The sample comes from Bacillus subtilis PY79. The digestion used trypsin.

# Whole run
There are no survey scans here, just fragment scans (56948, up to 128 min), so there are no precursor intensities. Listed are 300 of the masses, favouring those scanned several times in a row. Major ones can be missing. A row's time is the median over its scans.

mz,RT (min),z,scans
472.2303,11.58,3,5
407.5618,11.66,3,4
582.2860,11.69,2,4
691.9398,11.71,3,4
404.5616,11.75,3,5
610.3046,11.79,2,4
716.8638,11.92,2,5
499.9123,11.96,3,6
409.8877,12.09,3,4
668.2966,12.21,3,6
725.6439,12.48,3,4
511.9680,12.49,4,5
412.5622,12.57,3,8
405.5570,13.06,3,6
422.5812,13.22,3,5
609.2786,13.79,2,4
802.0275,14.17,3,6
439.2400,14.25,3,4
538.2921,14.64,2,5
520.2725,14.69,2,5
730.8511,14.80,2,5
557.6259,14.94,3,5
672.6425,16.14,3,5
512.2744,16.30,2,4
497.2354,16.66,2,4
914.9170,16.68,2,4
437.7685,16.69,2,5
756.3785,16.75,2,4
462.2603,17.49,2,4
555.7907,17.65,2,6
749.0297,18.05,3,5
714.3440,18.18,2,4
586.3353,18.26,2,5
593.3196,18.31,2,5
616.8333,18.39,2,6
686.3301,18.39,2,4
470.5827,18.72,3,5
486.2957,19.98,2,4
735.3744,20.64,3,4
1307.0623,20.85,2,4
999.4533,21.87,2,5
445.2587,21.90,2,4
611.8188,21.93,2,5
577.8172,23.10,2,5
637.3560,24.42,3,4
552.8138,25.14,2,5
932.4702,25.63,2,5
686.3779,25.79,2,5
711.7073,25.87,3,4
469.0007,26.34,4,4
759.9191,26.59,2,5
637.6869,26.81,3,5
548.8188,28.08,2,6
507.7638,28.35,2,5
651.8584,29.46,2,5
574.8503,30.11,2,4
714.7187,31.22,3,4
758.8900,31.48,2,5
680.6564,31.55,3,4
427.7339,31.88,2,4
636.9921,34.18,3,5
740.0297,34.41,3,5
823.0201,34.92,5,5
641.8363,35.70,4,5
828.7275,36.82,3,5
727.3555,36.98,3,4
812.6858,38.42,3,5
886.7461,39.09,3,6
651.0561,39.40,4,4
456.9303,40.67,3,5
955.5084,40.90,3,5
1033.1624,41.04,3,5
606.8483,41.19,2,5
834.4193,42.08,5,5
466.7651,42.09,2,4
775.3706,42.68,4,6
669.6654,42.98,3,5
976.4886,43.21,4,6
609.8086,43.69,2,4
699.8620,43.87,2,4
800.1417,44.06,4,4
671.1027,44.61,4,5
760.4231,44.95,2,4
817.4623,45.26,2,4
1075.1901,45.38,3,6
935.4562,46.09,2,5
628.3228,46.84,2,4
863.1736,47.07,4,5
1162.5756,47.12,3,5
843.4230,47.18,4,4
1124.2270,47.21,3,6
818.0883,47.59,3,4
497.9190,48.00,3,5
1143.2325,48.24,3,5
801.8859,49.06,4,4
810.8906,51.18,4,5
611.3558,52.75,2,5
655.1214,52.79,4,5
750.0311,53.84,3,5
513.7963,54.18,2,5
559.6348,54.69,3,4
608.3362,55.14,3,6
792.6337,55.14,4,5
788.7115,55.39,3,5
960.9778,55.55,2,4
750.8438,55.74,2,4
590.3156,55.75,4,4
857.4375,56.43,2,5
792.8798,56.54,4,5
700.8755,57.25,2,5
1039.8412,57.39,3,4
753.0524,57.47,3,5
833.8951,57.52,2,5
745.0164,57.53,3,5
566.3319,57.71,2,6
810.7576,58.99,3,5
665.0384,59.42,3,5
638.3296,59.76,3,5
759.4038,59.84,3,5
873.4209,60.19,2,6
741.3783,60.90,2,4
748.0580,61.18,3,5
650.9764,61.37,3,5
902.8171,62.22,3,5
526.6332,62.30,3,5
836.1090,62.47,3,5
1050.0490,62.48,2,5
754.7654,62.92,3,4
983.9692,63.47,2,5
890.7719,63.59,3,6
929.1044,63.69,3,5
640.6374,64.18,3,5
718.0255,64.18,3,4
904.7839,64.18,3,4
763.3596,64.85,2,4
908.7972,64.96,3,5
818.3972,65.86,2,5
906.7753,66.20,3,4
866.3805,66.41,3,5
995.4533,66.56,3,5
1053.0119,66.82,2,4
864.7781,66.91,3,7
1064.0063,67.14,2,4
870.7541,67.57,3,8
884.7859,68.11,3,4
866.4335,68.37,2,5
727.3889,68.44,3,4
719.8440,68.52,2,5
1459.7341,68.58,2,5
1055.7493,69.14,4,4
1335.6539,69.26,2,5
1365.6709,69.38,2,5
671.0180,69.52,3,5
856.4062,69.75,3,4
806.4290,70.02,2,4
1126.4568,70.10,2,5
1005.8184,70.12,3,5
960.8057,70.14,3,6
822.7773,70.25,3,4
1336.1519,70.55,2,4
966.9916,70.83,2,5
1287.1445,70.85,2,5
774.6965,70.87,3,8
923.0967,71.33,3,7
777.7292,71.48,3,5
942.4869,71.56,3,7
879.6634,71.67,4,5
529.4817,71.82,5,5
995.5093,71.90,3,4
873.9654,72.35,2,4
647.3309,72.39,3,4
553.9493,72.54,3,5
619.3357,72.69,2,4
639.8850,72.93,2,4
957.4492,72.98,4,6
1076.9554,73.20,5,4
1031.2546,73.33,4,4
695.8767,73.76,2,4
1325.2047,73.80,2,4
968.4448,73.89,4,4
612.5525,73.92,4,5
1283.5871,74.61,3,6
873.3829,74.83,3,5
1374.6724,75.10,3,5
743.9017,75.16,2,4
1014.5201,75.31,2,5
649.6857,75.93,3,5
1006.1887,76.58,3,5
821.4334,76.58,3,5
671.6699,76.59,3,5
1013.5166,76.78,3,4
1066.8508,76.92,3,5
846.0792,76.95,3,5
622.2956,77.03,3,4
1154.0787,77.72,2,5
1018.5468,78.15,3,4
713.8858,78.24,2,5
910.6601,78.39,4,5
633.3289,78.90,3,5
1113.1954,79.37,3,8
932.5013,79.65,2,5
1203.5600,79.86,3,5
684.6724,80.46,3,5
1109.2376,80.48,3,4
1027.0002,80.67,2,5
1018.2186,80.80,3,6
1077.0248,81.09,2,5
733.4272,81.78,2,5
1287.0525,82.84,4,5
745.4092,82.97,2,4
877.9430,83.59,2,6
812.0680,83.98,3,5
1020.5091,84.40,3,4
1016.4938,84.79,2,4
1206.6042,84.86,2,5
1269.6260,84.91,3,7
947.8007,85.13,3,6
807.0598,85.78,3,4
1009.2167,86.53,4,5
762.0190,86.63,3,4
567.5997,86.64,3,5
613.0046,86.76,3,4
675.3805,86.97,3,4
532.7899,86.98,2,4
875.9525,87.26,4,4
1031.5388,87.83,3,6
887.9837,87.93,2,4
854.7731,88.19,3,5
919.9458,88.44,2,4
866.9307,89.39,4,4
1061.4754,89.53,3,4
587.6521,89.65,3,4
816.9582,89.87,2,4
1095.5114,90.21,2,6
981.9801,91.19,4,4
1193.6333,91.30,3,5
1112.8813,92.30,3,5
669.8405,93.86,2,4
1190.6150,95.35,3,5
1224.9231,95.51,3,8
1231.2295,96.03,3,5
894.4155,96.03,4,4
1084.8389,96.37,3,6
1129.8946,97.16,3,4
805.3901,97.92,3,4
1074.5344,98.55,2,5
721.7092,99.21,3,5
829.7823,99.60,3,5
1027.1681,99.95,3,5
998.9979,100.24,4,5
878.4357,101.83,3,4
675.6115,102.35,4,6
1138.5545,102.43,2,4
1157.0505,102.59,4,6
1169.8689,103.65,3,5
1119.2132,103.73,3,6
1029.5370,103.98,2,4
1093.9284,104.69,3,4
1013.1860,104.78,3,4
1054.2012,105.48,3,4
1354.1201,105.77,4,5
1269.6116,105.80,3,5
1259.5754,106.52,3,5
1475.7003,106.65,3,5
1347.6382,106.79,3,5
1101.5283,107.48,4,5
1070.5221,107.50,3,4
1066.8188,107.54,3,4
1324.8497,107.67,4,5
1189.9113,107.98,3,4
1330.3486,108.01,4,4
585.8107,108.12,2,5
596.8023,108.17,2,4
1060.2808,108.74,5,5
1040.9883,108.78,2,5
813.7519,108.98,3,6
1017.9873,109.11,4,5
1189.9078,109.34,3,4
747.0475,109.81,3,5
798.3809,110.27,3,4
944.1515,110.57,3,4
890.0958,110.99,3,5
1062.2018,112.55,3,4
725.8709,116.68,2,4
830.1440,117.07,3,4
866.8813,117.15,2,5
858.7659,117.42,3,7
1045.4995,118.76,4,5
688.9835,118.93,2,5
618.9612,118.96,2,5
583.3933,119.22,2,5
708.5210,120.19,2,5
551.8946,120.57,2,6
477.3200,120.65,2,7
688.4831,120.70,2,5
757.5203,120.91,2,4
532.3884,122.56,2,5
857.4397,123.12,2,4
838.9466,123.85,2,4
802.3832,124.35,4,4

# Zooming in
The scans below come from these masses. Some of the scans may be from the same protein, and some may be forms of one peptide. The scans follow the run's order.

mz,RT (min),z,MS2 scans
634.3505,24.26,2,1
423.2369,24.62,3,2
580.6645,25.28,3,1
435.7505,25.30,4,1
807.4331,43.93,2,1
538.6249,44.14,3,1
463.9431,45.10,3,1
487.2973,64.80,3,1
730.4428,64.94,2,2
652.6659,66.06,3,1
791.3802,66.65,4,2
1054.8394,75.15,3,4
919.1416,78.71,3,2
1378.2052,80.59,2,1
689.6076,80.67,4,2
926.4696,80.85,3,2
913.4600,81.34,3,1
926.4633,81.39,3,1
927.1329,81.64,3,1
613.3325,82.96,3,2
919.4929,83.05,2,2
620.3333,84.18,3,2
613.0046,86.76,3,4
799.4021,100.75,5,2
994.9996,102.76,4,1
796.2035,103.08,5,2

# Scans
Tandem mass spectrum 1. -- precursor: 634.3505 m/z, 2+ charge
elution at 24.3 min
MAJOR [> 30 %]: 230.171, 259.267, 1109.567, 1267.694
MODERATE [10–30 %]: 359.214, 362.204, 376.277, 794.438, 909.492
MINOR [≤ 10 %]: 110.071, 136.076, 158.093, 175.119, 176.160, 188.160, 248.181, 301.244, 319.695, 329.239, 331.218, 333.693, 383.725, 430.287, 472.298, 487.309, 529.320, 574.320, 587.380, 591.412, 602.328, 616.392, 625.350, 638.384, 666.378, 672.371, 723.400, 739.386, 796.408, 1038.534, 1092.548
Likeliest peptide: [TMT6plex]-EIGHGALGER
Chance of being right: 0.99
What each peak is: 1267.694 = prec | 230.171 = intact tag | 362.204 = b5(2+) | 794.438 = b6 | 909.492 = y9 | 359.214 = b1 | 175.119 = y1 | 796.408 = y8 | 110.071 = imm. H | 529.320 = b3 | 331.218 = a1 | 602.328 = y6 | 638.384 = a4 | 723.400 = b5 | 472.298 = b2 | 666.378 = b4 | 625.350 = prec-H2O(2+) | 739.386 = y7 | 158.093 = y1-NH3

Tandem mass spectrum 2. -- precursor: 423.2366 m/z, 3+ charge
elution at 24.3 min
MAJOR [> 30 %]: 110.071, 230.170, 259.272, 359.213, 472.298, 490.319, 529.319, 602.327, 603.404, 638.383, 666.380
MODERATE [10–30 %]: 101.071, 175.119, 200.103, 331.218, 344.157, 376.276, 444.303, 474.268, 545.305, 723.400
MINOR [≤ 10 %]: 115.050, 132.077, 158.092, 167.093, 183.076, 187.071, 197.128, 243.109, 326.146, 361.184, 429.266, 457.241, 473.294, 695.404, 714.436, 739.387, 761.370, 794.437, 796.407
The same neutral mass as scan 1, in a different charge state and at about the same time. The peaks in common include that scan's b3, b4, b5, b6, y1, y6, y7 and y8.
Likeliest peptide: [TMT6plex]-EIGHGALGER
Chance of being right: 0.99
What each peak is: 529.319 = b3 | 110.071 = imm. H | 602.327 = y6 | 359.213 = b1 | 638.383 = a4 | 230.170 = intact tag | 472.298 = b2 | 666.380 = b4 | 723.400 = b5 | 175.119 = y1 | 331.218 = a1 | 444.303 = a2 | 474.268 = y4 | 545.305 = y5 | 344.157 = y3-NH3 | 361.184 = y3 | 158.092 = y1-NH3 | 695.404 = a5 | 457.241 = y4-NH3 | 794.437 = b6 | 739.387 = y7 | 796.407 = y8 | 187.071 = internal GE

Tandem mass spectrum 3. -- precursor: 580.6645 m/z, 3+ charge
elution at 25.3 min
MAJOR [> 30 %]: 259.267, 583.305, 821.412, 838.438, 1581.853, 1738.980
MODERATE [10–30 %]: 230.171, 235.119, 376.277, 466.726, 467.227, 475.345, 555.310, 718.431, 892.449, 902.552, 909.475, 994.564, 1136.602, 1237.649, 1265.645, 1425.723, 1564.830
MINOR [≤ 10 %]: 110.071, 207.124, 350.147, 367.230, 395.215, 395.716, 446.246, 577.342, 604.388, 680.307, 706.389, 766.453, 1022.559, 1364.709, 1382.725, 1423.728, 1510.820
Likeliest peptide: [TMT6plex]-HAREDAINEVK[TMT6plex]
Chance of being right: 0.99
What each peak is: 838.438 = b5 | 821.412 = b5-NH3 | 1265.645 = b9 | 230.171 = intact tag | 376.277 = y1 | 1237.649 = a9 | 718.431 = y4 | 1136.602 = b8 | 475.345 = y2 | 909.475 = b6 | 902.552 = y6 | 892.449 = b6-NH3 | 994.564 = a7 | 604.388 = y3 | 1022.559 = b7 | 110.071 = imm. H | 1364.709 = b10 | 577.342 = b3-NH3 | 706.389 = b4-NH3 | 367.230 = b1

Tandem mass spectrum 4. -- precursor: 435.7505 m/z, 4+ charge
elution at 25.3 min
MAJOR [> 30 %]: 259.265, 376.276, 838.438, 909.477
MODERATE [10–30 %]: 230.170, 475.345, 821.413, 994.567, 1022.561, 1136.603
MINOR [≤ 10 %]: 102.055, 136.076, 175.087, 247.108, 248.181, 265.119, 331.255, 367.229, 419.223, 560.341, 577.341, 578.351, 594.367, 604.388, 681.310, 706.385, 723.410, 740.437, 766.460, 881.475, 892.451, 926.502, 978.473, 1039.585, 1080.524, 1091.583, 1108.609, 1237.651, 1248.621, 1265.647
The same neutral mass as scan 3, in a different charge state and at about the same time. The peaks in common include scan 3's b5, b6, b7, b8, b9, y1, y2 and y3.
Likeliest peptide: [TMT6plex]-HAREDAINEVK[TMT6plex]
Chance of being right: 0.99
What each peak is: 838.438 = b5 | 376.276 = y1 | 909.477 = b6 | 1136.603 = b8 | 994.567 = a7 | 1022.561 = b7 | 230.170 = intact tag | 475.345 = y2 | 821.413 = b5-NH3 | 1237.651 = a9 | 1108.609 = a8 | 892.451 = b6-NH3 | 881.475 = a6 | 1265.647 = b9 | 1248.621 = b9-NH3 | 102.055 = imm. E | 604.388 = y3 | 723.410 = b4 | 577.341 = b3-NH3 | 706.385 = b4-NH3 | 367.229 = b1 | 594.367 = b3

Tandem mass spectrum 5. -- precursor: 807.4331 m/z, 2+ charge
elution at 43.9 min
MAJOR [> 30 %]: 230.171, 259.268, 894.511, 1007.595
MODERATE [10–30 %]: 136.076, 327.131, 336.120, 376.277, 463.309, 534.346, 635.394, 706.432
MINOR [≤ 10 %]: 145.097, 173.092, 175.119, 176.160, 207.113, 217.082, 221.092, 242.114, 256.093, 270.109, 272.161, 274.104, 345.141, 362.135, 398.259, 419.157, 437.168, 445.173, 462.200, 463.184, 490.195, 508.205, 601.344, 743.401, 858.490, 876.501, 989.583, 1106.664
Likeliest peptide: YGDTAVLSTATASK[TMT6plex]
Chance of being right: 0.99
What each peak is: 894.511 = y7 | 230.171 = intact tag | 1007.595 = y8 | 463.309 = y2 | 635.394 = y4 | 376.277 = y1 | 534.346 = y3 | 706.432 = y5 | 136.076 = imm. Y | 336.120 = b3 | 1106.664 = y9 | 508.205 = b5 | 173.092 = internal TA | 345.141 = internal GDTA | 274.104 = internal GDT | 256.093 = internal GDT-H2O | 272.161 = internal TAV | 419.157 = b4-H2O | 490.195 = b5-H2O | 876.501 = y7-H2O | 221.092 = b2 | 217.082 = internal DT | 989.583 = y8-H2O | 437.168 = b4 | 145.097 = internal TA-CO

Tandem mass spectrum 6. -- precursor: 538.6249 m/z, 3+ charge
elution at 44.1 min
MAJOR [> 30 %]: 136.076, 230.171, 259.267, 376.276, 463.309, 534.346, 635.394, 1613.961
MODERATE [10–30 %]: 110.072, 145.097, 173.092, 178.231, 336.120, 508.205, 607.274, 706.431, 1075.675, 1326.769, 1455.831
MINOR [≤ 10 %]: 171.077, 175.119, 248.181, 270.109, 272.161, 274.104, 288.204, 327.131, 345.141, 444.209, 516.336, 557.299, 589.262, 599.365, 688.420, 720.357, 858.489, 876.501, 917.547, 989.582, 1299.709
The same neutral mass as scan 5, at another charge and at about the same time. Recurring here: scan 5's b3, b5, y1, y2, y3, y4 and y5.
Likeliest peptide: YGDTAVLSTATASK[TMT6plex]
Chance of being right: 0.99
What each peak is: 463.309 = y2 | 136.076 = imm. Y | 376.276 = y1 | 534.346 = y3 | 635.394 = y4 | 230.171 = intact tag | 607.274 = b6 | 173.092 = internal TA | 145.097 = internal TA-CO | 706.431 = y5 | 336.120 = b3 | 508.205 = b5 | 876.501 = y7-H2O | 688.420 = y5-H2O | 720.357 = b7 | 272.161 = internal TAV | 989.582 = y8-H2O | 345.141 = internal GDTA | 274.104 = internal GDT | 589.262 = b6-H2O | 516.336 = y3-H2O

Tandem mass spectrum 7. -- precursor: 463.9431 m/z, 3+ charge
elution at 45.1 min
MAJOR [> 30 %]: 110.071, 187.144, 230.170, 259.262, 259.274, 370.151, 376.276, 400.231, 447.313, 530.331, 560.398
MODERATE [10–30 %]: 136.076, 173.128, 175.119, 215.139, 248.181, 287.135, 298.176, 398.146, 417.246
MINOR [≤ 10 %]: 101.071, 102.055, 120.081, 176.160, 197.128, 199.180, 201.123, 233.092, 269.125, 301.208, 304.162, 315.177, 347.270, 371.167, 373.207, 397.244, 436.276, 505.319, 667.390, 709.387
Likeliest peptide: TLTVETGQLAK[TMT6plex]
Chance of being right: 0.85
What each peak is: 376.276 = y1 | 447.313 = y2 | 230.170 = intact tag | 187.144 = a2 | 560.398 = y3 | 287.135 = internal TGQ | 215.139 = b2 | 298.176 = b3-H2O | 101.071 = imm. Q | 197.128 = b2-H2O | 269.125 = internal TGQ-H2O | 102.055 = imm. E | 397.244 = b4-H2O

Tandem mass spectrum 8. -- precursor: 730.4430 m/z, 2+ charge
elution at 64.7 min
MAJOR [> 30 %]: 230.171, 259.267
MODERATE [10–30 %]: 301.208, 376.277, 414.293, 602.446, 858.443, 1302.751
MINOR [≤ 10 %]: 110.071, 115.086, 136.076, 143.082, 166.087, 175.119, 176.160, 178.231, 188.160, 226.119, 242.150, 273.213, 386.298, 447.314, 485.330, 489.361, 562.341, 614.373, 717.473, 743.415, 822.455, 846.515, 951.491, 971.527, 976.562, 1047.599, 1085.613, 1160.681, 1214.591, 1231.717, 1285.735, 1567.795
Likeliest peptide: [TMT6plex]-ALAEEDLLK[TMT6plex]
Chance of being right: 0.99
What each peak is: 230.171 = intact tag | 376.277 = y1 | 858.443 = b6 | 301.208 = b1 | 414.293 = b2 | 602.446 = y3 | 273.213 = a1 | 489.361 = y2 | 485.330 = b3 | 614.373 = b4 | 971.527 = b7 | 386.298 = a2 | 743.415 = b5 | 717.473 = y4 | 846.515 = y5

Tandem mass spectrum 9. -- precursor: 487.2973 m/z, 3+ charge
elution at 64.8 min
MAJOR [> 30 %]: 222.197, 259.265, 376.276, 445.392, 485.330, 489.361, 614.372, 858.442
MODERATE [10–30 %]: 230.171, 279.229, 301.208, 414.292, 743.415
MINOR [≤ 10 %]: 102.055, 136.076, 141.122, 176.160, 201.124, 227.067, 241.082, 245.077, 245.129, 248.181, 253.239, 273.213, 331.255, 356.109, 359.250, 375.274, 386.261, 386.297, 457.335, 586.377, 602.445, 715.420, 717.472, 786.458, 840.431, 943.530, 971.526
The same neutral mass as scan 8, in a different charge state and at about the same time. Recurring here: that scan's b4, b5, b6, b7, y1, y2, y3 and y4.
Likeliest peptide: [TMT6plex]-ALAEEDLLK[TMT6plex]
Chance of being right: 0.99
What each peak is: 858.442 = b6 | 376.276 = y1 | 489.361 = y2 | 614.372 = b4 | 485.330 = b3 | 414.292 = b2 | 230.171 = intact tag | 743.415 = b5 | 301.208 = b1 | 602.445 = y3 | 586.377 = a4 | 102.055 = imm. E | 840.431 = b6-H2O | 717.472 = y4 | 971.526 = b7 | 386.297 = a2 | 227.067 = internal ED-H2O | 715.420 = a5 | 457.335 = a3 | 273.213 = a1 | 245.077 = internal ED | 943.530 = a7 | 359.250 = y1-NH3

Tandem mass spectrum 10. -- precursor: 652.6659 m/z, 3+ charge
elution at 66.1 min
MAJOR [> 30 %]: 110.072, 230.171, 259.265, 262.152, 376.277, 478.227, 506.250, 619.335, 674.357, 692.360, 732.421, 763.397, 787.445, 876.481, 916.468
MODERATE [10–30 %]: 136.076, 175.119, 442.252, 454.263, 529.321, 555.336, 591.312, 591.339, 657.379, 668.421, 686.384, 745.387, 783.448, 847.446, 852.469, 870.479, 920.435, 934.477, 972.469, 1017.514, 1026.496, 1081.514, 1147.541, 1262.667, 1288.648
Likeliest peptide: [TMT6plex]-M[Oxidation]EILNSM[Oxidation]LATLSESR
Chance of being right: 0.90
What each peak is: 763.397 = y7 | 619.335 = b3 | 692.360 = y6 | 732.421 = b4 | 230.171 = intact tag | 506.250 = b2 | 916.468 = b6-NH3 | 876.481 = y8 | 478.227 = y4 | 262.152 = y2 | 175.119 = y1 | 555.336 = b3-CH4SO | 668.421 = b4-CH4SO | 591.312 = y5 | 591.339 = a3 | 442.252 = b2-CH4SO | 745.387 = y7-H2O

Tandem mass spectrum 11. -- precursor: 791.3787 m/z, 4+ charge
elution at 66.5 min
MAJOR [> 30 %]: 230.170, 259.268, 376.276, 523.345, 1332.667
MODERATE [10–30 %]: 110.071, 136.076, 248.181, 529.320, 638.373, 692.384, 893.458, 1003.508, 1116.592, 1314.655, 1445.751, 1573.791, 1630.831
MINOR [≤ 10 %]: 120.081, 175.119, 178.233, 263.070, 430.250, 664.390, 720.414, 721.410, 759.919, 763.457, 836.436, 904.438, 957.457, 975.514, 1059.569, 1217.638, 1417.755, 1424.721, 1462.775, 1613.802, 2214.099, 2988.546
Likeliest peptide: [TMT6plex]-SGEHYTVLTDIQGM[Oxidation]EDALGDM[Oxidation]DFK[TMT6plex]
Chance of being right: 0.99
What each peak is: 1332.667 = b10 | 376.276 = y1 | 523.345 = y2 | 230.170 = intact tag | 893.458 = y6-CH4SO | 638.373 = y3 | 1630.831 = b13 | 1445.751 = b11 | 1116.592 = b8 | 1003.508 = b7 | 136.076 = imm. Y | 110.071 = imm. H | 1314.655 = b10-H2O | 957.457 = y6 | 721.410 = y4-CH4SO | 904.438 = b6 | 1417.755 = a11 | 1217.638 = b9 | 120.081 = imm. F | 1613.802 = b13-NH3 | 975.514 = a7 | 836.436 = y5-CH4SO | 263.070 = internal DM[Oxidation]

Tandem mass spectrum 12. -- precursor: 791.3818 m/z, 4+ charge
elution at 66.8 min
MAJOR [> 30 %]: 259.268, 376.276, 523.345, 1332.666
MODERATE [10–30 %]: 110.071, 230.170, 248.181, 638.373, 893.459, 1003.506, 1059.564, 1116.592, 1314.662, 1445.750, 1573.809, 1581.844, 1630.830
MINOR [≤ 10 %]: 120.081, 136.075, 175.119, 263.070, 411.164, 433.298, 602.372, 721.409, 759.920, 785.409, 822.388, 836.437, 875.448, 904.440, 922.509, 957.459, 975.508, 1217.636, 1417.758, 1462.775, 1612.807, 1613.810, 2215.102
The same precursor as scan 11 and at about the same time. Shared peaks include scan 11's b9, b10, b11, b13, y1, y2, y3 and y6.
Likeliest peptide: [TMT6plex]-SGEHYTVLTDIQGM[Oxidation]EDALGDM[Oxidation]DFK[TMT6plex]
Chance of being right: 0.99
What each peak is: 1332.666 = b10 | 376.276 = y1 | 523.345 = y2 | 230.170 = intact tag | 893.459 = y6-CH4SO | 638.373 = y3 | 1630.830 = b13 | 1445.750 = b11 | 1573.809 = b12 | 1116.592 = b8 | 110.071 = imm. H | 1003.506 = b7 | 1314.662 = b10-H2O | 721.409 = y4-CH4SO | 957.459 = y6 | 136.075 = imm. Y | 1217.636 = b9 | 904.440 = b6 | 836.437 = y5-CH4SO | 1417.758 = a11 | 1613.810 = b13-NH3 | 120.081 = imm. F | 975.508 = a7 | 263.070 = internal DM[Oxidation] | 1612.807 = b13-H2O | 785.409 = y4

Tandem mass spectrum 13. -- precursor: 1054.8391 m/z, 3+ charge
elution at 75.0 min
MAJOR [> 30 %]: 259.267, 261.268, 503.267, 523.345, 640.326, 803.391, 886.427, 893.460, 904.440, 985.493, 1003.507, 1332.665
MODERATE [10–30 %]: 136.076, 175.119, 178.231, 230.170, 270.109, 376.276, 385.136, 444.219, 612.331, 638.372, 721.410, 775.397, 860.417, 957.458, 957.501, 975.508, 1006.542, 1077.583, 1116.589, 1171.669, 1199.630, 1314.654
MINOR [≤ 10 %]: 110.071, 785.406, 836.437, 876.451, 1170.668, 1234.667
Same neutral mass as scan 12, in a different charge state, but 8 min later. The peaks in common include scan 12's b7, b8, b10, y1, y2, y3, y4 and y6.
Likeliest peptide: [TMT6plex]-SGEHYTVLTDIQGM[Oxidation]EDALGDM[Oxidation]DFK[TMT6plex]
Chance of being right: 0.99
What each peak is: 886.427 = b6-H2O | 904.440 = b6 | 640.326 = b4 | 985.493 = b7-H2O | 1332.665 = b10 | 893.460 = y6-CH4SO | 803.391 = b5 | 523.345 = y2 | 1003.507 = b7 | 503.267 = b3 | 230.170 = intact tag | 376.276 = y1 | 1314.654 = b10-H2O | 1116.589 = b8 | 721.410 = y4-CH4SO | 1006.542 = y7-CH4SO | 1199.630 = b9-H2O | 775.397 = a5 | 612.331 = a4 | 975.508 = a7 | 638.372 = y3 | 1077.583 = y8-CH4SO | 136.076 = imm. Y | 957.458 = y6 | 836.437 = y5-CH4SO | 110.071 = imm. H | 785.406 = y4

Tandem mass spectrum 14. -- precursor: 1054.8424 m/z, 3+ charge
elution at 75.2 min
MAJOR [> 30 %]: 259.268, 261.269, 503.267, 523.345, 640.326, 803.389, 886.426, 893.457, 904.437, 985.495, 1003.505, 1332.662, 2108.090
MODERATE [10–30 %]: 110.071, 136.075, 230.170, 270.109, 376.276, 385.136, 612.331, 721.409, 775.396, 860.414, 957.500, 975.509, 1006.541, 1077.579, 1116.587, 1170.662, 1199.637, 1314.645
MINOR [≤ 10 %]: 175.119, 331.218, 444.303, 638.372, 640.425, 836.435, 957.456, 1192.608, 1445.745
The same neutral mass as scan 12, in a different charge state, but 8 min later. The peaks in common include that scan's b7, b8, b10, b11, y1, y2, y3 and y6.
Likeliest peptide: [TMT6plex]-SGEHYTVLTDIQGM[Oxidation]EDALGDM[Oxidation]DFK[TMT6plex]
Chance of being right: 0.99
What each peak is: 886.426 = b6-H2O | 904.437 = b6 | 640.326 = b4 | 1332.662 = b10 | 893.457 = y6-CH4SO | 1003.505 = b7 | 803.389 = b5 | 523.345 = y2 | 985.495 = b7-H2O | 503.267 = b3 | 230.170 = intact tag | 1116.587 = b8 | 376.276 = y1 | 721.409 = y4-CH4SO | 612.331 = a4 | 975.509 = a7 | 1314.645 = b10-H2O | 1006.541 = y7-CH4SO | 1199.637 = b9-H2O | 775.396 = a5 | 1077.579 = y8-CH4SO | 110.071 = imm. H | 136.075 = imm. Y | 638.372 = y3 | 957.456 = y6 | 836.435 = y5-CH4SO | 1445.745 = b11 | 1192.608 = y9-CH4SO

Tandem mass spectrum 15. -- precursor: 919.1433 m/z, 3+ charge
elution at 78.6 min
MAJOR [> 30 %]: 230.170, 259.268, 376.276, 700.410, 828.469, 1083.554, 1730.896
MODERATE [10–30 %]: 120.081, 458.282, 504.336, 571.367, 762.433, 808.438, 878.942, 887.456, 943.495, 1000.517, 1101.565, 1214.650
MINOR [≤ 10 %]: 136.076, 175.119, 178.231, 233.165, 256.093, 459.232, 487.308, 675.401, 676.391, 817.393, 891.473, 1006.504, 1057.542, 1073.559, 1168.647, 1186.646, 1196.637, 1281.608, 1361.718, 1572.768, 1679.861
Likeliest peptide: [TMT6plex]-IDIEQDGTIFISSTDESGNQK[TMT6plex]
Chance of being right: 0.99
What each peak is: 1083.554 = b8-H2O | 230.170 = intact tag | 700.410 = b4 | 376.276 = y1 | 828.469 = b5 | 1101.565 = b8 | 943.495 = b6 | 458.282 = b2 | 504.336 = y2 | 571.367 = b3 | 120.081 = imm. F | 1000.517 = b7 | 762.433 = y5 | 1214.650 = b9 | 675.401 = y4 | 1196.637 = b9-H2O | 891.473 = y6 | 1361.718 = b10 | 1006.504 = y7 | 1281.608 = y10 | 487.308 = y2-NH3

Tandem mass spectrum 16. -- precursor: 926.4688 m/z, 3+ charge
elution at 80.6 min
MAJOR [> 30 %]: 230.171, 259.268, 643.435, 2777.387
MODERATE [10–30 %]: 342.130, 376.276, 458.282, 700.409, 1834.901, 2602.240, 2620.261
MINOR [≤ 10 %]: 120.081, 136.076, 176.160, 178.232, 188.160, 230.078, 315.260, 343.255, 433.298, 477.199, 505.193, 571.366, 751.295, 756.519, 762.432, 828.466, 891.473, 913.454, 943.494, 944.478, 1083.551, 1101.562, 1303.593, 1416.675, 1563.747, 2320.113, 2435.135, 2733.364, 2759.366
Compared with scan 15, this peptide measures about 21.98 Da heavier. Recurring here: scan 15's b2, b3, b4, b5, b6, b8, y1 and y5. Shifted by that mass: scan 15's y6 to 913.454, y10 to 1303.593.
Likeliest peptide: [TMT6plex]-IDIEQDGTIFISSTDESGNQK[TMT6plex] with a sodium ion in place of a proton (+21.982 Da) (unlocalised)
Chance of being right: 0.90
What each peak is: 230.171 = intact tag | 2777.387 = prec | 458.282 = b2 | 1834.901 = y15 | 376.276 = y1 | 700.409 = b4 | 943.494 = b6 | 315.260 = a1 | 1303.593 = y10 | 571.366 = b3 | 2320.113 = y19 | 343.255 = b1 | 1101.562 = b8 | 2435.135 = y20 | 1563.747 = y12 | 1416.675 = y11 | 120.081 = imm. F | 762.432 = y5 | 1083.551 = b8-H2O | 913.454 = y6 | 828.466 = b5

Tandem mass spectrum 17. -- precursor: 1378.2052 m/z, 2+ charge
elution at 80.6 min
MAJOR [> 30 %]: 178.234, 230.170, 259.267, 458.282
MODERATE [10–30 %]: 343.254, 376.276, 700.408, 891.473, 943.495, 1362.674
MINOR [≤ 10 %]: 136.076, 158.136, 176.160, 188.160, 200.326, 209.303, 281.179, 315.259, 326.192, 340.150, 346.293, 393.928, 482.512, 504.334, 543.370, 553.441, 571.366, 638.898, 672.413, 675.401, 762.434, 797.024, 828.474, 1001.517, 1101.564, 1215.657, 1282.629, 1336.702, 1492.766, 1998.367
The same neutral mass as scan 15, in a different charge state, but 2 min later. Shared peaks include scan 15's b5, b6, b8, y1, y2, y4, y5 and y6.
Likeliest peptide: [TMT6plex]-IDIEQDGTIFISSTDESGNQK[TMT6plex]
Chance of being right: 0.99
What each peak is: 458.282 = b2 | 230.170 = intact tag | 700.408 = b4 | 943.495 = b6 | 376.276 = y1 | 891.473 = y6 | 343.254 = b1 | 504.334 = y2 | 1101.564 = b8 | 571.366 = b3 | 828.474 = b5 | 315.259 = a1 | 675.401 = y4 | 762.434 = y5 | 672.413 = a4 | 543.370 = a3

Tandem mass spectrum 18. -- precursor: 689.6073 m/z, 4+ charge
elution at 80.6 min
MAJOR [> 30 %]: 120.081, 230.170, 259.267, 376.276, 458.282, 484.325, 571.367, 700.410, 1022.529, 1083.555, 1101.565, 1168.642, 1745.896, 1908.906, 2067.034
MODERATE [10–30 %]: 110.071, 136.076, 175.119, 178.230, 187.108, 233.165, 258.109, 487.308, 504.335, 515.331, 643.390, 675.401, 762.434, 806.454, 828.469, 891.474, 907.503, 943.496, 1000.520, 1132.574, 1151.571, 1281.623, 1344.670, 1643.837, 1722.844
Same neutral mass as scan 17, in a different charge state and at about the same time. The peaks in common include that scan's b5, b6, b8, y1, y2, y4, y5 and y6.
Likeliest peptide: [TMT6plex]-IDIEQDGTIFISSTDESGNQK[TMT6plex]
Chance of being right: 0.99
What each peak is: 376.276 = y1 | 700.410 = b4 | 1083.555 = b8-H2O | 230.170 = intact tag | 571.367 = b3 | 458.282 = b2 | 1101.565 = b8 | 120.081 = imm. F | 675.401 = y4 | 762.434 = y5 | 504.335 = y2 | 828.469 = b5 | 943.496 = b6 | 1000.520 = b7 | 258.109 = internal EQ | 487.308 = y2-NH3 | 891.474 = y6 | 1281.623 = y10

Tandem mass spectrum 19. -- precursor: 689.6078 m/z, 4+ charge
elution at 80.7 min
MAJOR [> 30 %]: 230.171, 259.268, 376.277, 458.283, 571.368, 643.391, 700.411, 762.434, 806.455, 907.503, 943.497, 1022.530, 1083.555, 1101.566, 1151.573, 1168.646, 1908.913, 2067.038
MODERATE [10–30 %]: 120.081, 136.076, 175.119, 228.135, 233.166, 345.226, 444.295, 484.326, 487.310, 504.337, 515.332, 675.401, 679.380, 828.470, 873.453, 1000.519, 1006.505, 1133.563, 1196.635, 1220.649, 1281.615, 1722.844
Same precursor as scan 18 and at about the same time. Shared peaks include scan 18's b6, b7, b8, y1, y2, y4, y5 and y10.
Likeliest peptide: [TMT6plex]-IDIEQDGTIFISSTDESGNQK[TMT6plex]
Chance of being right: 0.99
What each peak is: 700.411 = b4 | 376.277 = y1 | 1083.555 = b8-H2O | 571.368 = b3 | 230.171 = intact tag | 458.283 = b2 | 1101.566 = b8 | 943.497 = b6 | 762.434 = y5 | 504.337 = y2 | 675.401 = y4 | 120.081 = imm. F | 828.470 = b5 | 1000.519 = b7 | 1196.635 = b9-H2O | 487.310 = y2-NH3 | 1281.615 = y10 | 1006.505 = y7

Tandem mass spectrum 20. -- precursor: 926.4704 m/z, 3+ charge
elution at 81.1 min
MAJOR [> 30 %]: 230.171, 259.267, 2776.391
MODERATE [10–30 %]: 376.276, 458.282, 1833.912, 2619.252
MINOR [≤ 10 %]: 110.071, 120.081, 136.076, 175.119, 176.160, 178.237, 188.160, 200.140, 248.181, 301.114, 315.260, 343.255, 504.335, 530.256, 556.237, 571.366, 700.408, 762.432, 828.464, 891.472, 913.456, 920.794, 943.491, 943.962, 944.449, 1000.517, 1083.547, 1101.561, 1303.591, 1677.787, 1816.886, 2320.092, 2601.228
Same precursor as scan 16. The peaks in common include scan 16's b4, b5, b6, b8, y1, y5, y6 and y10.
Likeliest peptide: [TMT6plex]-IDIEQDGTIFISSTDESGNQK[TMT6plex], carrying a sodium ion in place of a proton (+21.982 Da) at an undetermined site
Chance of being right: 0.90
What each peak is: 230.171 = intact tag | 458.282 = b2 | 376.276 = y1 | 700.408 = b4 | 943.491 = b6 | 1303.591 = y10 | 120.081 = imm. F | 1101.561 = b8 | 315.260 = a1 | 571.366 = b3 | 343.255 = b1 | 1083.547 = b8-H2O | 1816.886 = y15-H2O | 504.335 = y2 | 762.432 = y5 | 913.456 = y6 | 920.794 = prec-NH3(3+) | 1000.517 = b7 | 828.464 = b5 | 301.114 = internal QDG

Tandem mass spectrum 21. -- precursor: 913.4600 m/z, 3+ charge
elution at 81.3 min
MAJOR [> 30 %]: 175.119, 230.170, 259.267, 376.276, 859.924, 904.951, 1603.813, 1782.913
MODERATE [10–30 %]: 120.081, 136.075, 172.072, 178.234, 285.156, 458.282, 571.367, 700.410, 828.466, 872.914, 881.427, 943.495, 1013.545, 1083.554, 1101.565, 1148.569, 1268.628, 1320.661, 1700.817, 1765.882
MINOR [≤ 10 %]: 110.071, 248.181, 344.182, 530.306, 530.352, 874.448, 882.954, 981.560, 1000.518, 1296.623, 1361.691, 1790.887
Against scan 17, this peptide measures about 17.04 Da lighter. The peaks in common include that scan's b2, b3, b4, b5, b6, b8 and y1. Shifted by that mass: that scan's y6 to 874.448.
Likeliest peptide: [TMT6plex]-IDIEQDGTIFISSTDESGN[Ammonia-loss]QK[TMT6plex]
Chance of being right: 0.50
Other candidates: [TMT6plex]-IDIEQDGTIFISSTDESGNQ[Ammonia-loss]K[TMT6plex] [0.20]
Localization is not certain.
What each peak is for the first candidate: 230.170 = intact tag | 376.276 = y1 | 1083.554 = b8-H2O | 1101.565 = b8 | 700.410 = b4 | 120.081 = imm. F | 571.367 = b3 | 943.495 = b6 | 458.282 = b2 | 828.466 = b5 | 1000.518 = b7 | 874.448 = y6

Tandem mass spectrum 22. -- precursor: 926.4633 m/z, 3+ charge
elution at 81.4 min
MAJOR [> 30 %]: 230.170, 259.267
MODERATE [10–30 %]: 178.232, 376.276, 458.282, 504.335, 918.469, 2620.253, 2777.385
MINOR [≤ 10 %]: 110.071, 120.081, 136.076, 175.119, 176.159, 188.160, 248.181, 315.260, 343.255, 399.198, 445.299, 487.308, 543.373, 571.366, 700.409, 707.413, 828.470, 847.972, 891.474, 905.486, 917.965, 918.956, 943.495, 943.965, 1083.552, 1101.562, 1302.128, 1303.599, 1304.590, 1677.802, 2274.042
Same precursor as scan 16. A modification may sit on another residue here, which would move the fragments between the two sites. Recurring here: that scan's b2, b3, b4, b5, b6, b8, y1 and y10.
Likeliest peptide: [TMT6plex]-IDIEQDGTIFISSTDESGNQK[TMT6plex] with a sodium ion in place of a proton (+21.982 Da) (unlocalised)
Chance of being right: 0.90
What each peak is: 230.170 = intact tag | 2777.385 = prec | 458.282 = b2 | 376.276 = y1 | 504.335 = y2 | 943.495 = b6 | 700.409 = b4 | 120.081 = imm. F | 315.260 = a1 | 343.255 = b1 | 571.366 = b3 | 1101.562 = b8 | 1083.552 = b8-H2O | 487.308 = y2-NH3 | 891.474 = y6 | 1303.599 = y10 | 828.470 = b5 | 543.373 = a3

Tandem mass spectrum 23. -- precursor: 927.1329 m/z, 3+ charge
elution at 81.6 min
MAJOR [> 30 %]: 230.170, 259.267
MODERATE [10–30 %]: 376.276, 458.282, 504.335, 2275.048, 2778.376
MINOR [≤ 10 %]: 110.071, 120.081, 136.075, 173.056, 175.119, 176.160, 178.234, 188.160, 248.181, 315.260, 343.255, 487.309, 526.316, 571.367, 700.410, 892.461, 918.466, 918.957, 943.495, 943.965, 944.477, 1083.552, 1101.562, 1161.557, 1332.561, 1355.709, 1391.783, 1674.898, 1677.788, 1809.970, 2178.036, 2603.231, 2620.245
Likeliest peptide: [TMT6plex]-IDIEQDGTIFISSTDESGNQK[TMT6plex] with an aluminium ion in place of three protons (+23.958 Da); the site is not settled
Chance of being right: 0.40
What each peak is: 230.170 = intact tag | 504.335 = y2 | 458.282 = b2 | 376.276 = y1 | 700.410 = b4 | 315.260 = a1 | 943.495 = b6 | 571.367 = b3 | 120.081 = imm. F | 343.255 = b1 | 487.309 = y2-NH3 | 1101.562 = b8 | 1083.552 = b8-H2O | 1161.557 = y19(2+)

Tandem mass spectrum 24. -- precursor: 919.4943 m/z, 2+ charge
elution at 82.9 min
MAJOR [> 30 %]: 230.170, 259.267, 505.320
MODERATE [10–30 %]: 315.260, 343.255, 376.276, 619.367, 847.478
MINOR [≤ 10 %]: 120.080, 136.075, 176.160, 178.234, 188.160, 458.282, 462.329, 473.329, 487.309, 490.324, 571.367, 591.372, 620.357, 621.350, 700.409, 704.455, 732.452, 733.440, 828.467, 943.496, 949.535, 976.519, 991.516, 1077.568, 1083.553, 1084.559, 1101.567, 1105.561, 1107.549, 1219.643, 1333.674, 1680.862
Likeliest peptide: [TMT6plex]-LFEIDEELN[Deamidated]EK[TMT6plex]
Chance of being right: 0.99
What each peak is: 230.170 = intact tag | 505.320 = y2 | 376.276 = y1 | 343.255 = b1 | 847.478 = b5 | 619.367 = b3 | 315.260 = a1 | 490.324 = b2 | 1105.561 = b7 | 976.519 = b6 | 591.372 = a3 | 120.080 = imm. F | 487.309 = y2-H2O | 732.452 = b4 | 1333.674 = b9 | 991.516 = y6 | 1077.568 = a7 | 462.329 = a2 | 704.455 = a4

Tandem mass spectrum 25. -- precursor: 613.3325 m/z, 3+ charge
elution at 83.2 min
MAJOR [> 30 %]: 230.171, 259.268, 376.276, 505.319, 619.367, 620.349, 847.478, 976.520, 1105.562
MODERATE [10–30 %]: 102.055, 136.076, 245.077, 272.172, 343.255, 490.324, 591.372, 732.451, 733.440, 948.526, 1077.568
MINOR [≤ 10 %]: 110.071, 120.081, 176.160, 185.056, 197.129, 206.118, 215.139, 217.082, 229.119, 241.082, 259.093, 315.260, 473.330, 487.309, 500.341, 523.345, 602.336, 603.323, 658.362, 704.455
Same neutral mass as scan 24, in a different charge state and at about the same time. Shared peaks include that scan's b2, b3, b4, b5, b6, b7, y1 and y2.
Likeliest peptide: [TMT6plex]-LFEIDEELN[Deamidated]EK[TMT6plex]
Chance of being right: 0.99
What each peak is: 620.349 = y3 | 847.478 = b5 | 376.276 = y1 | 619.367 = b3 | 505.319 = y2 | 976.520 = b6 | 230.171 = intact tag | 1105.562 = b7 | 102.055 = imm. E | 343.255 = b1 | 732.451 = b4 | 490.324 = b2 | 245.077 = internal DE | 1077.568 = a7 | 948.526 = a6 | 591.372 = a3 | 603.323 = y3-NH3 | 487.309 = y2-H2O | 217.082 = internal DE-CO | 315.260 = a1 | 120.081 = imm. F | 229.119 = internal ID | 241.082 = internal EE-H2O | 704.455 = a4 | 602.336 = y3-H2O | 259.093 = internal EE

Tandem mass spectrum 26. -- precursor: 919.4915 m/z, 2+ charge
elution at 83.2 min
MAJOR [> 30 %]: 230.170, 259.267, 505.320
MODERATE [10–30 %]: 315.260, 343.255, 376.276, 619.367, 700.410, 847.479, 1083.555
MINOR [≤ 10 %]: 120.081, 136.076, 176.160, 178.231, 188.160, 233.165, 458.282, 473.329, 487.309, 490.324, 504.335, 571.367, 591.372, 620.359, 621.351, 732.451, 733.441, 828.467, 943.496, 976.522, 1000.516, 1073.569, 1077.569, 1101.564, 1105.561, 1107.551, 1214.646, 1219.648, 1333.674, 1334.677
Same precursor as scan 24 and at about the same time. The peaks in common include that scan's b3, b4, b5, b6, b7, b9, y1 and y2.
Likeliest peptide: [TMT6plex]-LFEIDEELN[Deamidated]EK[TMT6plex]
Chance of being right: 0.99
What each peak is: 230.170 = intact tag | 505.320 = y2 | 376.276 = y1 | 343.255 = b1 | 619.367 = b3 | 847.479 = b5 | 315.260 = a1 | 490.324 = b2 | 1105.561 = b7 | 120.081 = imm. F | 976.522 = b6 | 487.309 = y2-H2O | 591.372 = a3 | 1334.677 = b9 iso1 | 732.451 = b4 | 1333.674 = b9 | 1077.569 = a7

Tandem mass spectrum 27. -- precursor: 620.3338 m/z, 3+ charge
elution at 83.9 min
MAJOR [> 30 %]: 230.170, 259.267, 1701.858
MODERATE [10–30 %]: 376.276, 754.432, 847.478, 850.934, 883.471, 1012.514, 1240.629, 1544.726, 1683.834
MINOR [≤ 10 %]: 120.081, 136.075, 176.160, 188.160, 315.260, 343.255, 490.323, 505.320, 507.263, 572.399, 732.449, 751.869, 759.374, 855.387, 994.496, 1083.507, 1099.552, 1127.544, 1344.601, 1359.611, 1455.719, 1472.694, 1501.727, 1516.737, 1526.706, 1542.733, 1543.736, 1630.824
Relative to scan 25, the neutral mass is about 21.00 Da heavier. The peaks in common include scan 25's b1, b2, b4, b5, y1 and y2.
Likeliest peptide: [TMT6plex]-LFEIDEELNEK[TMT6plex] with a sodium ion in place of a proton (+21.982 Da); the site is not settled
Chance of being right: 0.90
What each peak is: 230.170 = intact tag | 1012.514 = y6 | 376.276 = y1 | 847.478 = b5 | 1240.629 = b8 | 883.471 = y5 | 343.255 = b1 | 1516.737 = y10 | 1127.544 = b7 | 315.260 = a1 | 120.081 = imm. F | 732.449 = b4 | 505.320 = y2 | 490.323 = b2 | 994.496 = y6-H2O | 1099.552 = a7

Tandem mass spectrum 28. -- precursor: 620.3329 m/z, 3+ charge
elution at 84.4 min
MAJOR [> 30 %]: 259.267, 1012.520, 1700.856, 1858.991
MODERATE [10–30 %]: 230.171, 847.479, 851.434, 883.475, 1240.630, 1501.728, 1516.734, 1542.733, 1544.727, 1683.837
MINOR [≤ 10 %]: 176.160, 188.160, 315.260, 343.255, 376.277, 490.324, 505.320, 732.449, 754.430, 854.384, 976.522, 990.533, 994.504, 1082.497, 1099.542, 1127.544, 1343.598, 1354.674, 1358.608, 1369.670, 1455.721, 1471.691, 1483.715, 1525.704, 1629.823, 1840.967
Likeliest peptide: none found

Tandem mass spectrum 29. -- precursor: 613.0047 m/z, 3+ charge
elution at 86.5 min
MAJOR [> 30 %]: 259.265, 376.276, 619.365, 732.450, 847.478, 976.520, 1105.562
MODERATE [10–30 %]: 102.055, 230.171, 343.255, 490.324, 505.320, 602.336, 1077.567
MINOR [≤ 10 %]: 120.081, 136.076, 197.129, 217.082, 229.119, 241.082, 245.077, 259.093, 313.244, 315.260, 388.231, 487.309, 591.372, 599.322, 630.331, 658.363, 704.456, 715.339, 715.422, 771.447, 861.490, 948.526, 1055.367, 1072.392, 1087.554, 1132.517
Relative to scan 26, the neutral mass is about 0.98 Da lighter. The peaks in common include that scan's b2, b3, b4, b5, b6, b7, y1 and y2.
Likeliest peptide: [TMT6plex]-LFEIDEELNEK[TMT6plex]
Chance of being right: 0.99
What each peak is: 619.365 = b3 | 847.478 = b5 | 976.520 = b6 | 1105.562 = b7 | 732.450 = b4 | 376.276 = y1 | 505.320 = y2 | 230.171 = intact tag | 490.324 = b2 | 602.336 = y3-NH3 | 102.055 = imm. E | 1077.567 = a7 | 343.255 = b1 | 948.526 = a6 | 591.372 = a3 | 120.081 = imm. F | 245.077 = internal DE | 487.309 = y2-H2O | 715.422 = y4-NH3 | 704.456 = a4 | 241.082 = internal EE-H2O | 315.260 = a1 | 1087.554 = b7-H2O | 229.119 = internal ID | 217.082 = internal DE-CO | 259.093 = internal EE | 861.490 = y5

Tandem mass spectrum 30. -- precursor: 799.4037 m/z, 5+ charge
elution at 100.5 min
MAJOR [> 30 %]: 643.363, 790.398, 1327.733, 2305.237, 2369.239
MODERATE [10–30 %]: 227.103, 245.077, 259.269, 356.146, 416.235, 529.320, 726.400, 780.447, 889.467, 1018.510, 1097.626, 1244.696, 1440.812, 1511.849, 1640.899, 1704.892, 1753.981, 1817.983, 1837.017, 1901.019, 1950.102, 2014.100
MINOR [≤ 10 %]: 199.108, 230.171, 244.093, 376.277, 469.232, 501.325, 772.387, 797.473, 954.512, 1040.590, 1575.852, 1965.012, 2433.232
Likeliest peptide: [TMT6plex]-DAINM[Oxidation]VEAGADEVPEEIM[Dioxidation]LEAIMFGHEEIK[TMT6plex]R
Chance of being right: 0.30
Other candidates: [TMT6plex]-DAINM[Oxidation]VEAGADEVPEEIMLEAIM[Dioxidation]FGHEEIK[TMT6plex]R [0.05]
Localization is not certain.
What each peak is for the first candidate: 790.398 = b5 | 643.363 = b4 | 529.320 = b3 | 356.146 = internal PEE | 416.235 = b2 | 726.400 = b5-CH4SO | 1244.696 = y8 | 227.103 = internal PE | 245.077 = internal DE | 1097.626 = y7 | 889.467 = b6 | 1018.510 = b7 | 244.093 = internal GAD | 199.108 = internal PE-CO | 469.232 = internal PEEI | 230.171 = intact tag | 954.512 = b7-CH4SO | 501.325 = a3 | 772.387 = b5-H2O | 1965.012 = y14 | 2433.232 = y18

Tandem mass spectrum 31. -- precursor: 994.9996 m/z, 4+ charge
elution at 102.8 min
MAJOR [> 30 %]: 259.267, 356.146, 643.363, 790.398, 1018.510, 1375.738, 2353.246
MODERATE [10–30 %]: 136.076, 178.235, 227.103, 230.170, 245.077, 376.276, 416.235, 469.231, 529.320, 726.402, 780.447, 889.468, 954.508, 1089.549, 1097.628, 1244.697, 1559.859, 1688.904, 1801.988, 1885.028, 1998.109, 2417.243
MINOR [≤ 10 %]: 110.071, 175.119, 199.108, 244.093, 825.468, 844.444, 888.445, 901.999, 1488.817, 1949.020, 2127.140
Likeliest peptide: [TMT6plex]-DAINM[Oxidation]VEAGADEVPEEIM[Oxidation]LEAIMFGHEEIK[TMT6plex]R
Chance of being right: 0.99
What each peak is: 790.398 = b5 | 2353.246 = y18-CH4SO | 643.363 = b4 | 1018.510 = b7 | 1375.738 = y9 | 356.146 = internal PEE | 889.468 = b6 | 1559.859 = y11 | 1885.028 = y14-CH4SO | 529.320 = b3 | 2417.243 = y18 | 227.103 = internal PE | 1688.904 = y12 | 1097.628 = y7 | 1244.697 = y8 | 230.170 = intact tag | 1089.549 = b8 | 954.508 = b7-CH4SO | 245.077 = internal DE | 1801.988 = y13 | 726.402 = b5-CH4SO | 1998.109 = y15-CH4SO | 469.231 = internal PEEI | 416.235 = b2 | 244.093 = internal GAD | 1949.020 = y14 | 2127.140 = y16-CH4SO | 1488.817 = y10 | 199.108 = internal PE-CO | 825.468 = b6-CH4SO | 175.119 = y1 | 110.071 = imm. H

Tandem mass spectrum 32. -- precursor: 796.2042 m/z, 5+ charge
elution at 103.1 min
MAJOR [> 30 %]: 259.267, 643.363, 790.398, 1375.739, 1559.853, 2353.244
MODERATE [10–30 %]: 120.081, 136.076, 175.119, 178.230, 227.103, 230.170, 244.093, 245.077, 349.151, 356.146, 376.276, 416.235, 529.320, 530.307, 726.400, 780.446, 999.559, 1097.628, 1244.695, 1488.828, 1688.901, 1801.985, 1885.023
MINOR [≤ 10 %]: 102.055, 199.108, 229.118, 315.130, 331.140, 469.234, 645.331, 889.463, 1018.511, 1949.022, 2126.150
The same neutral mass as scan 31, in a different charge state and at about the same time. The peaks in common include scan 31's y7, y8, y9, y10, y11, y12, y13 and y14.
Likeliest peptide: [TMT6plex]-DAINM[Oxidation]VEAGADEVPEEIM[Oxidation]LEAIMFGHEEIK[TMT6plex]R
Chance of being right: 0.99
What each peak is: 790.398 = b5 | 643.363 = b4 | 2353.244 = y18-CH4SO | 1375.739 = y9 | 1559.853 = y11 | 1801.985 = y13 | 1688.901 = y12 | 1885.023 = y14-CH4SO | 356.146 = internal PEE | 529.320 = b3 | 230.170 = intact tag | 120.081 = imm. F | 1488.828 = y10 | 245.077 = internal DE | 726.400 = b5-CH4SO | 227.103 = internal PE | 1244.695 = y8 | 1097.628 = y7 | 416.235 = b2 | 244.093 = internal GAD | 175.119 = y1 | 199.108 = internal PE-CO | 229.118 = internal VE | 1949.022 = y14 | 102.055 = imm. E | 469.234 = internal PEEI | 315.130 = internal AGAD | 1018.511 = b7 | 889.463 = b6

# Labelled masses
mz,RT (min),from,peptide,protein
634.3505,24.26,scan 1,[TMT6plex]-EIGHGALGER,pnp
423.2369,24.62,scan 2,[TMT6plex]-EIGHGALGER,pnp
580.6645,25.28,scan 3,[TMT6plex]-HAREDAINEVK[TMT6plex],pnp
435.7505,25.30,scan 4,[TMT6plex]-HAREDAINEVK[TMT6plex],pnp
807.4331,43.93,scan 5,YGDTAVLSTATASK[TMT6plex],pnp
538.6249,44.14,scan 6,YGDTAVLSTATASK[TMT6plex],pnp
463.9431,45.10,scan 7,TLTVETGQLAK[TMT6plex],pnp
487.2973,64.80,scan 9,[TMT6plex]-ALAEEDLLK[TMT6plex],pnp
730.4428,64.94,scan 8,[TMT6plex]-ALAEEDLLK[TMT6plex],pnp
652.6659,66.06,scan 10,[TMT6plex]-M[Oxidation]EILNSM[Oxidation]LATLSESR,pnp
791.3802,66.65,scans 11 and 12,[TMT6plex]-SGEHYTVLTDIQGM[Oxidation]EDALGDM[Oxidation]DFK[TMT6plex],pnp
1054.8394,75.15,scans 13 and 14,[TMT6plex]-SGEHYTVLTDIQGM[Oxidation]EDALGDM[Oxidation]DFK[TMT6plex],pnp
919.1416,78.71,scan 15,[TMT6plex]-IDIEQDGTIFISSTDESGNQK[TMT6plex],pnp
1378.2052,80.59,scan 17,[TMT6plex]-IDIEQDGTIFISSTDESGNQK[TMT6plex],pnp
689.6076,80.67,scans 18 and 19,[TMT6plex]-IDIEQDGTIFISSTDESGNQK[TMT6plex],pnp
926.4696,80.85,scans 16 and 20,[TMT6plex]-IDIEQDGTIFISSTDESGNQK[TMT6plex] with a sodium ion in place of a proton (+21.982 Da); the site is not settled,pnp
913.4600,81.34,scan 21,[TMT6plex]-IDIEQDGTIFISSTDESGN[Ammonia-loss]QK[TMT6plex] (uncertain),"pnp, if the peptide is right"
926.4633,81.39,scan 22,"[TMT6plex]-IDIEQDGTIFISSTDESGNQK[TMT6plex] and a sodium ion in place of a proton (+21.982 Da), position not fixed by the fragments",pnp
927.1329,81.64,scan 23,"[TMT6plex]-IDIEQDGTIFISSTDESGNQK[TMT6plex] and an aluminium ion in place of three protons (+23.958 Da), position not fixed by the fragments (only a guess)","pnp, if the peptide is right"
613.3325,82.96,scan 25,[TMT6plex]-LFEIDEELN[Deamidated]EK[TMT6plex],pnp
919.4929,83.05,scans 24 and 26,[TMT6plex]-LFEIDEELN[Deamidated]EK[TMT6plex],pnp
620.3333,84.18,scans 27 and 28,"[TMT6plex]-LFEIDEELNEK[TMT6plex], carrying a sodium ion in place of a proton (+21.982 Da) at an undetermined site",pnp
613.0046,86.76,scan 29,[TMT6plex]-LFEIDEELNEK[TMT6plex],pnp
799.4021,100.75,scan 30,[TMT6plex]-DAINM[Oxidation]VEAGADEVPEEIM[Dioxidation]LEAIMFGHEEIK[TMT6plex]R (only a guess),"pnp, if the peptide is right"
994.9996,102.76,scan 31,[TMT6plex]-DAINM[Oxidation]VEAGADEVPEEIM[Oxidation]LEAIMFGHEEIK[TMT6plex]R,pnp
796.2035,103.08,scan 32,[TMT6plex]-DAINM[Oxidation]VEAGADEVPEEIM[Oxidation]LEAIMFGHEEIK[TMT6plex]R,pnp

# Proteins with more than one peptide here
- Scans 1, 2, 3, 4, 5, 6, 7, 8, 9, 10, 11, 12, 13, 14, 15, 16, 17, 18, 19, 20, 22, 24, 25, 26, 27, 29, 31 and 32: 10 peptides of Polyribonucleotide nucleotidyltransferase (pnp, P50849). These scans cover residues 16-26, 36-49, 184-214, 235-245, 248-256, 264-274, 401-410, 472-495, 532-546 and 588-608 of its 705 residues. Scans 21, 23 and 30 may belong here too.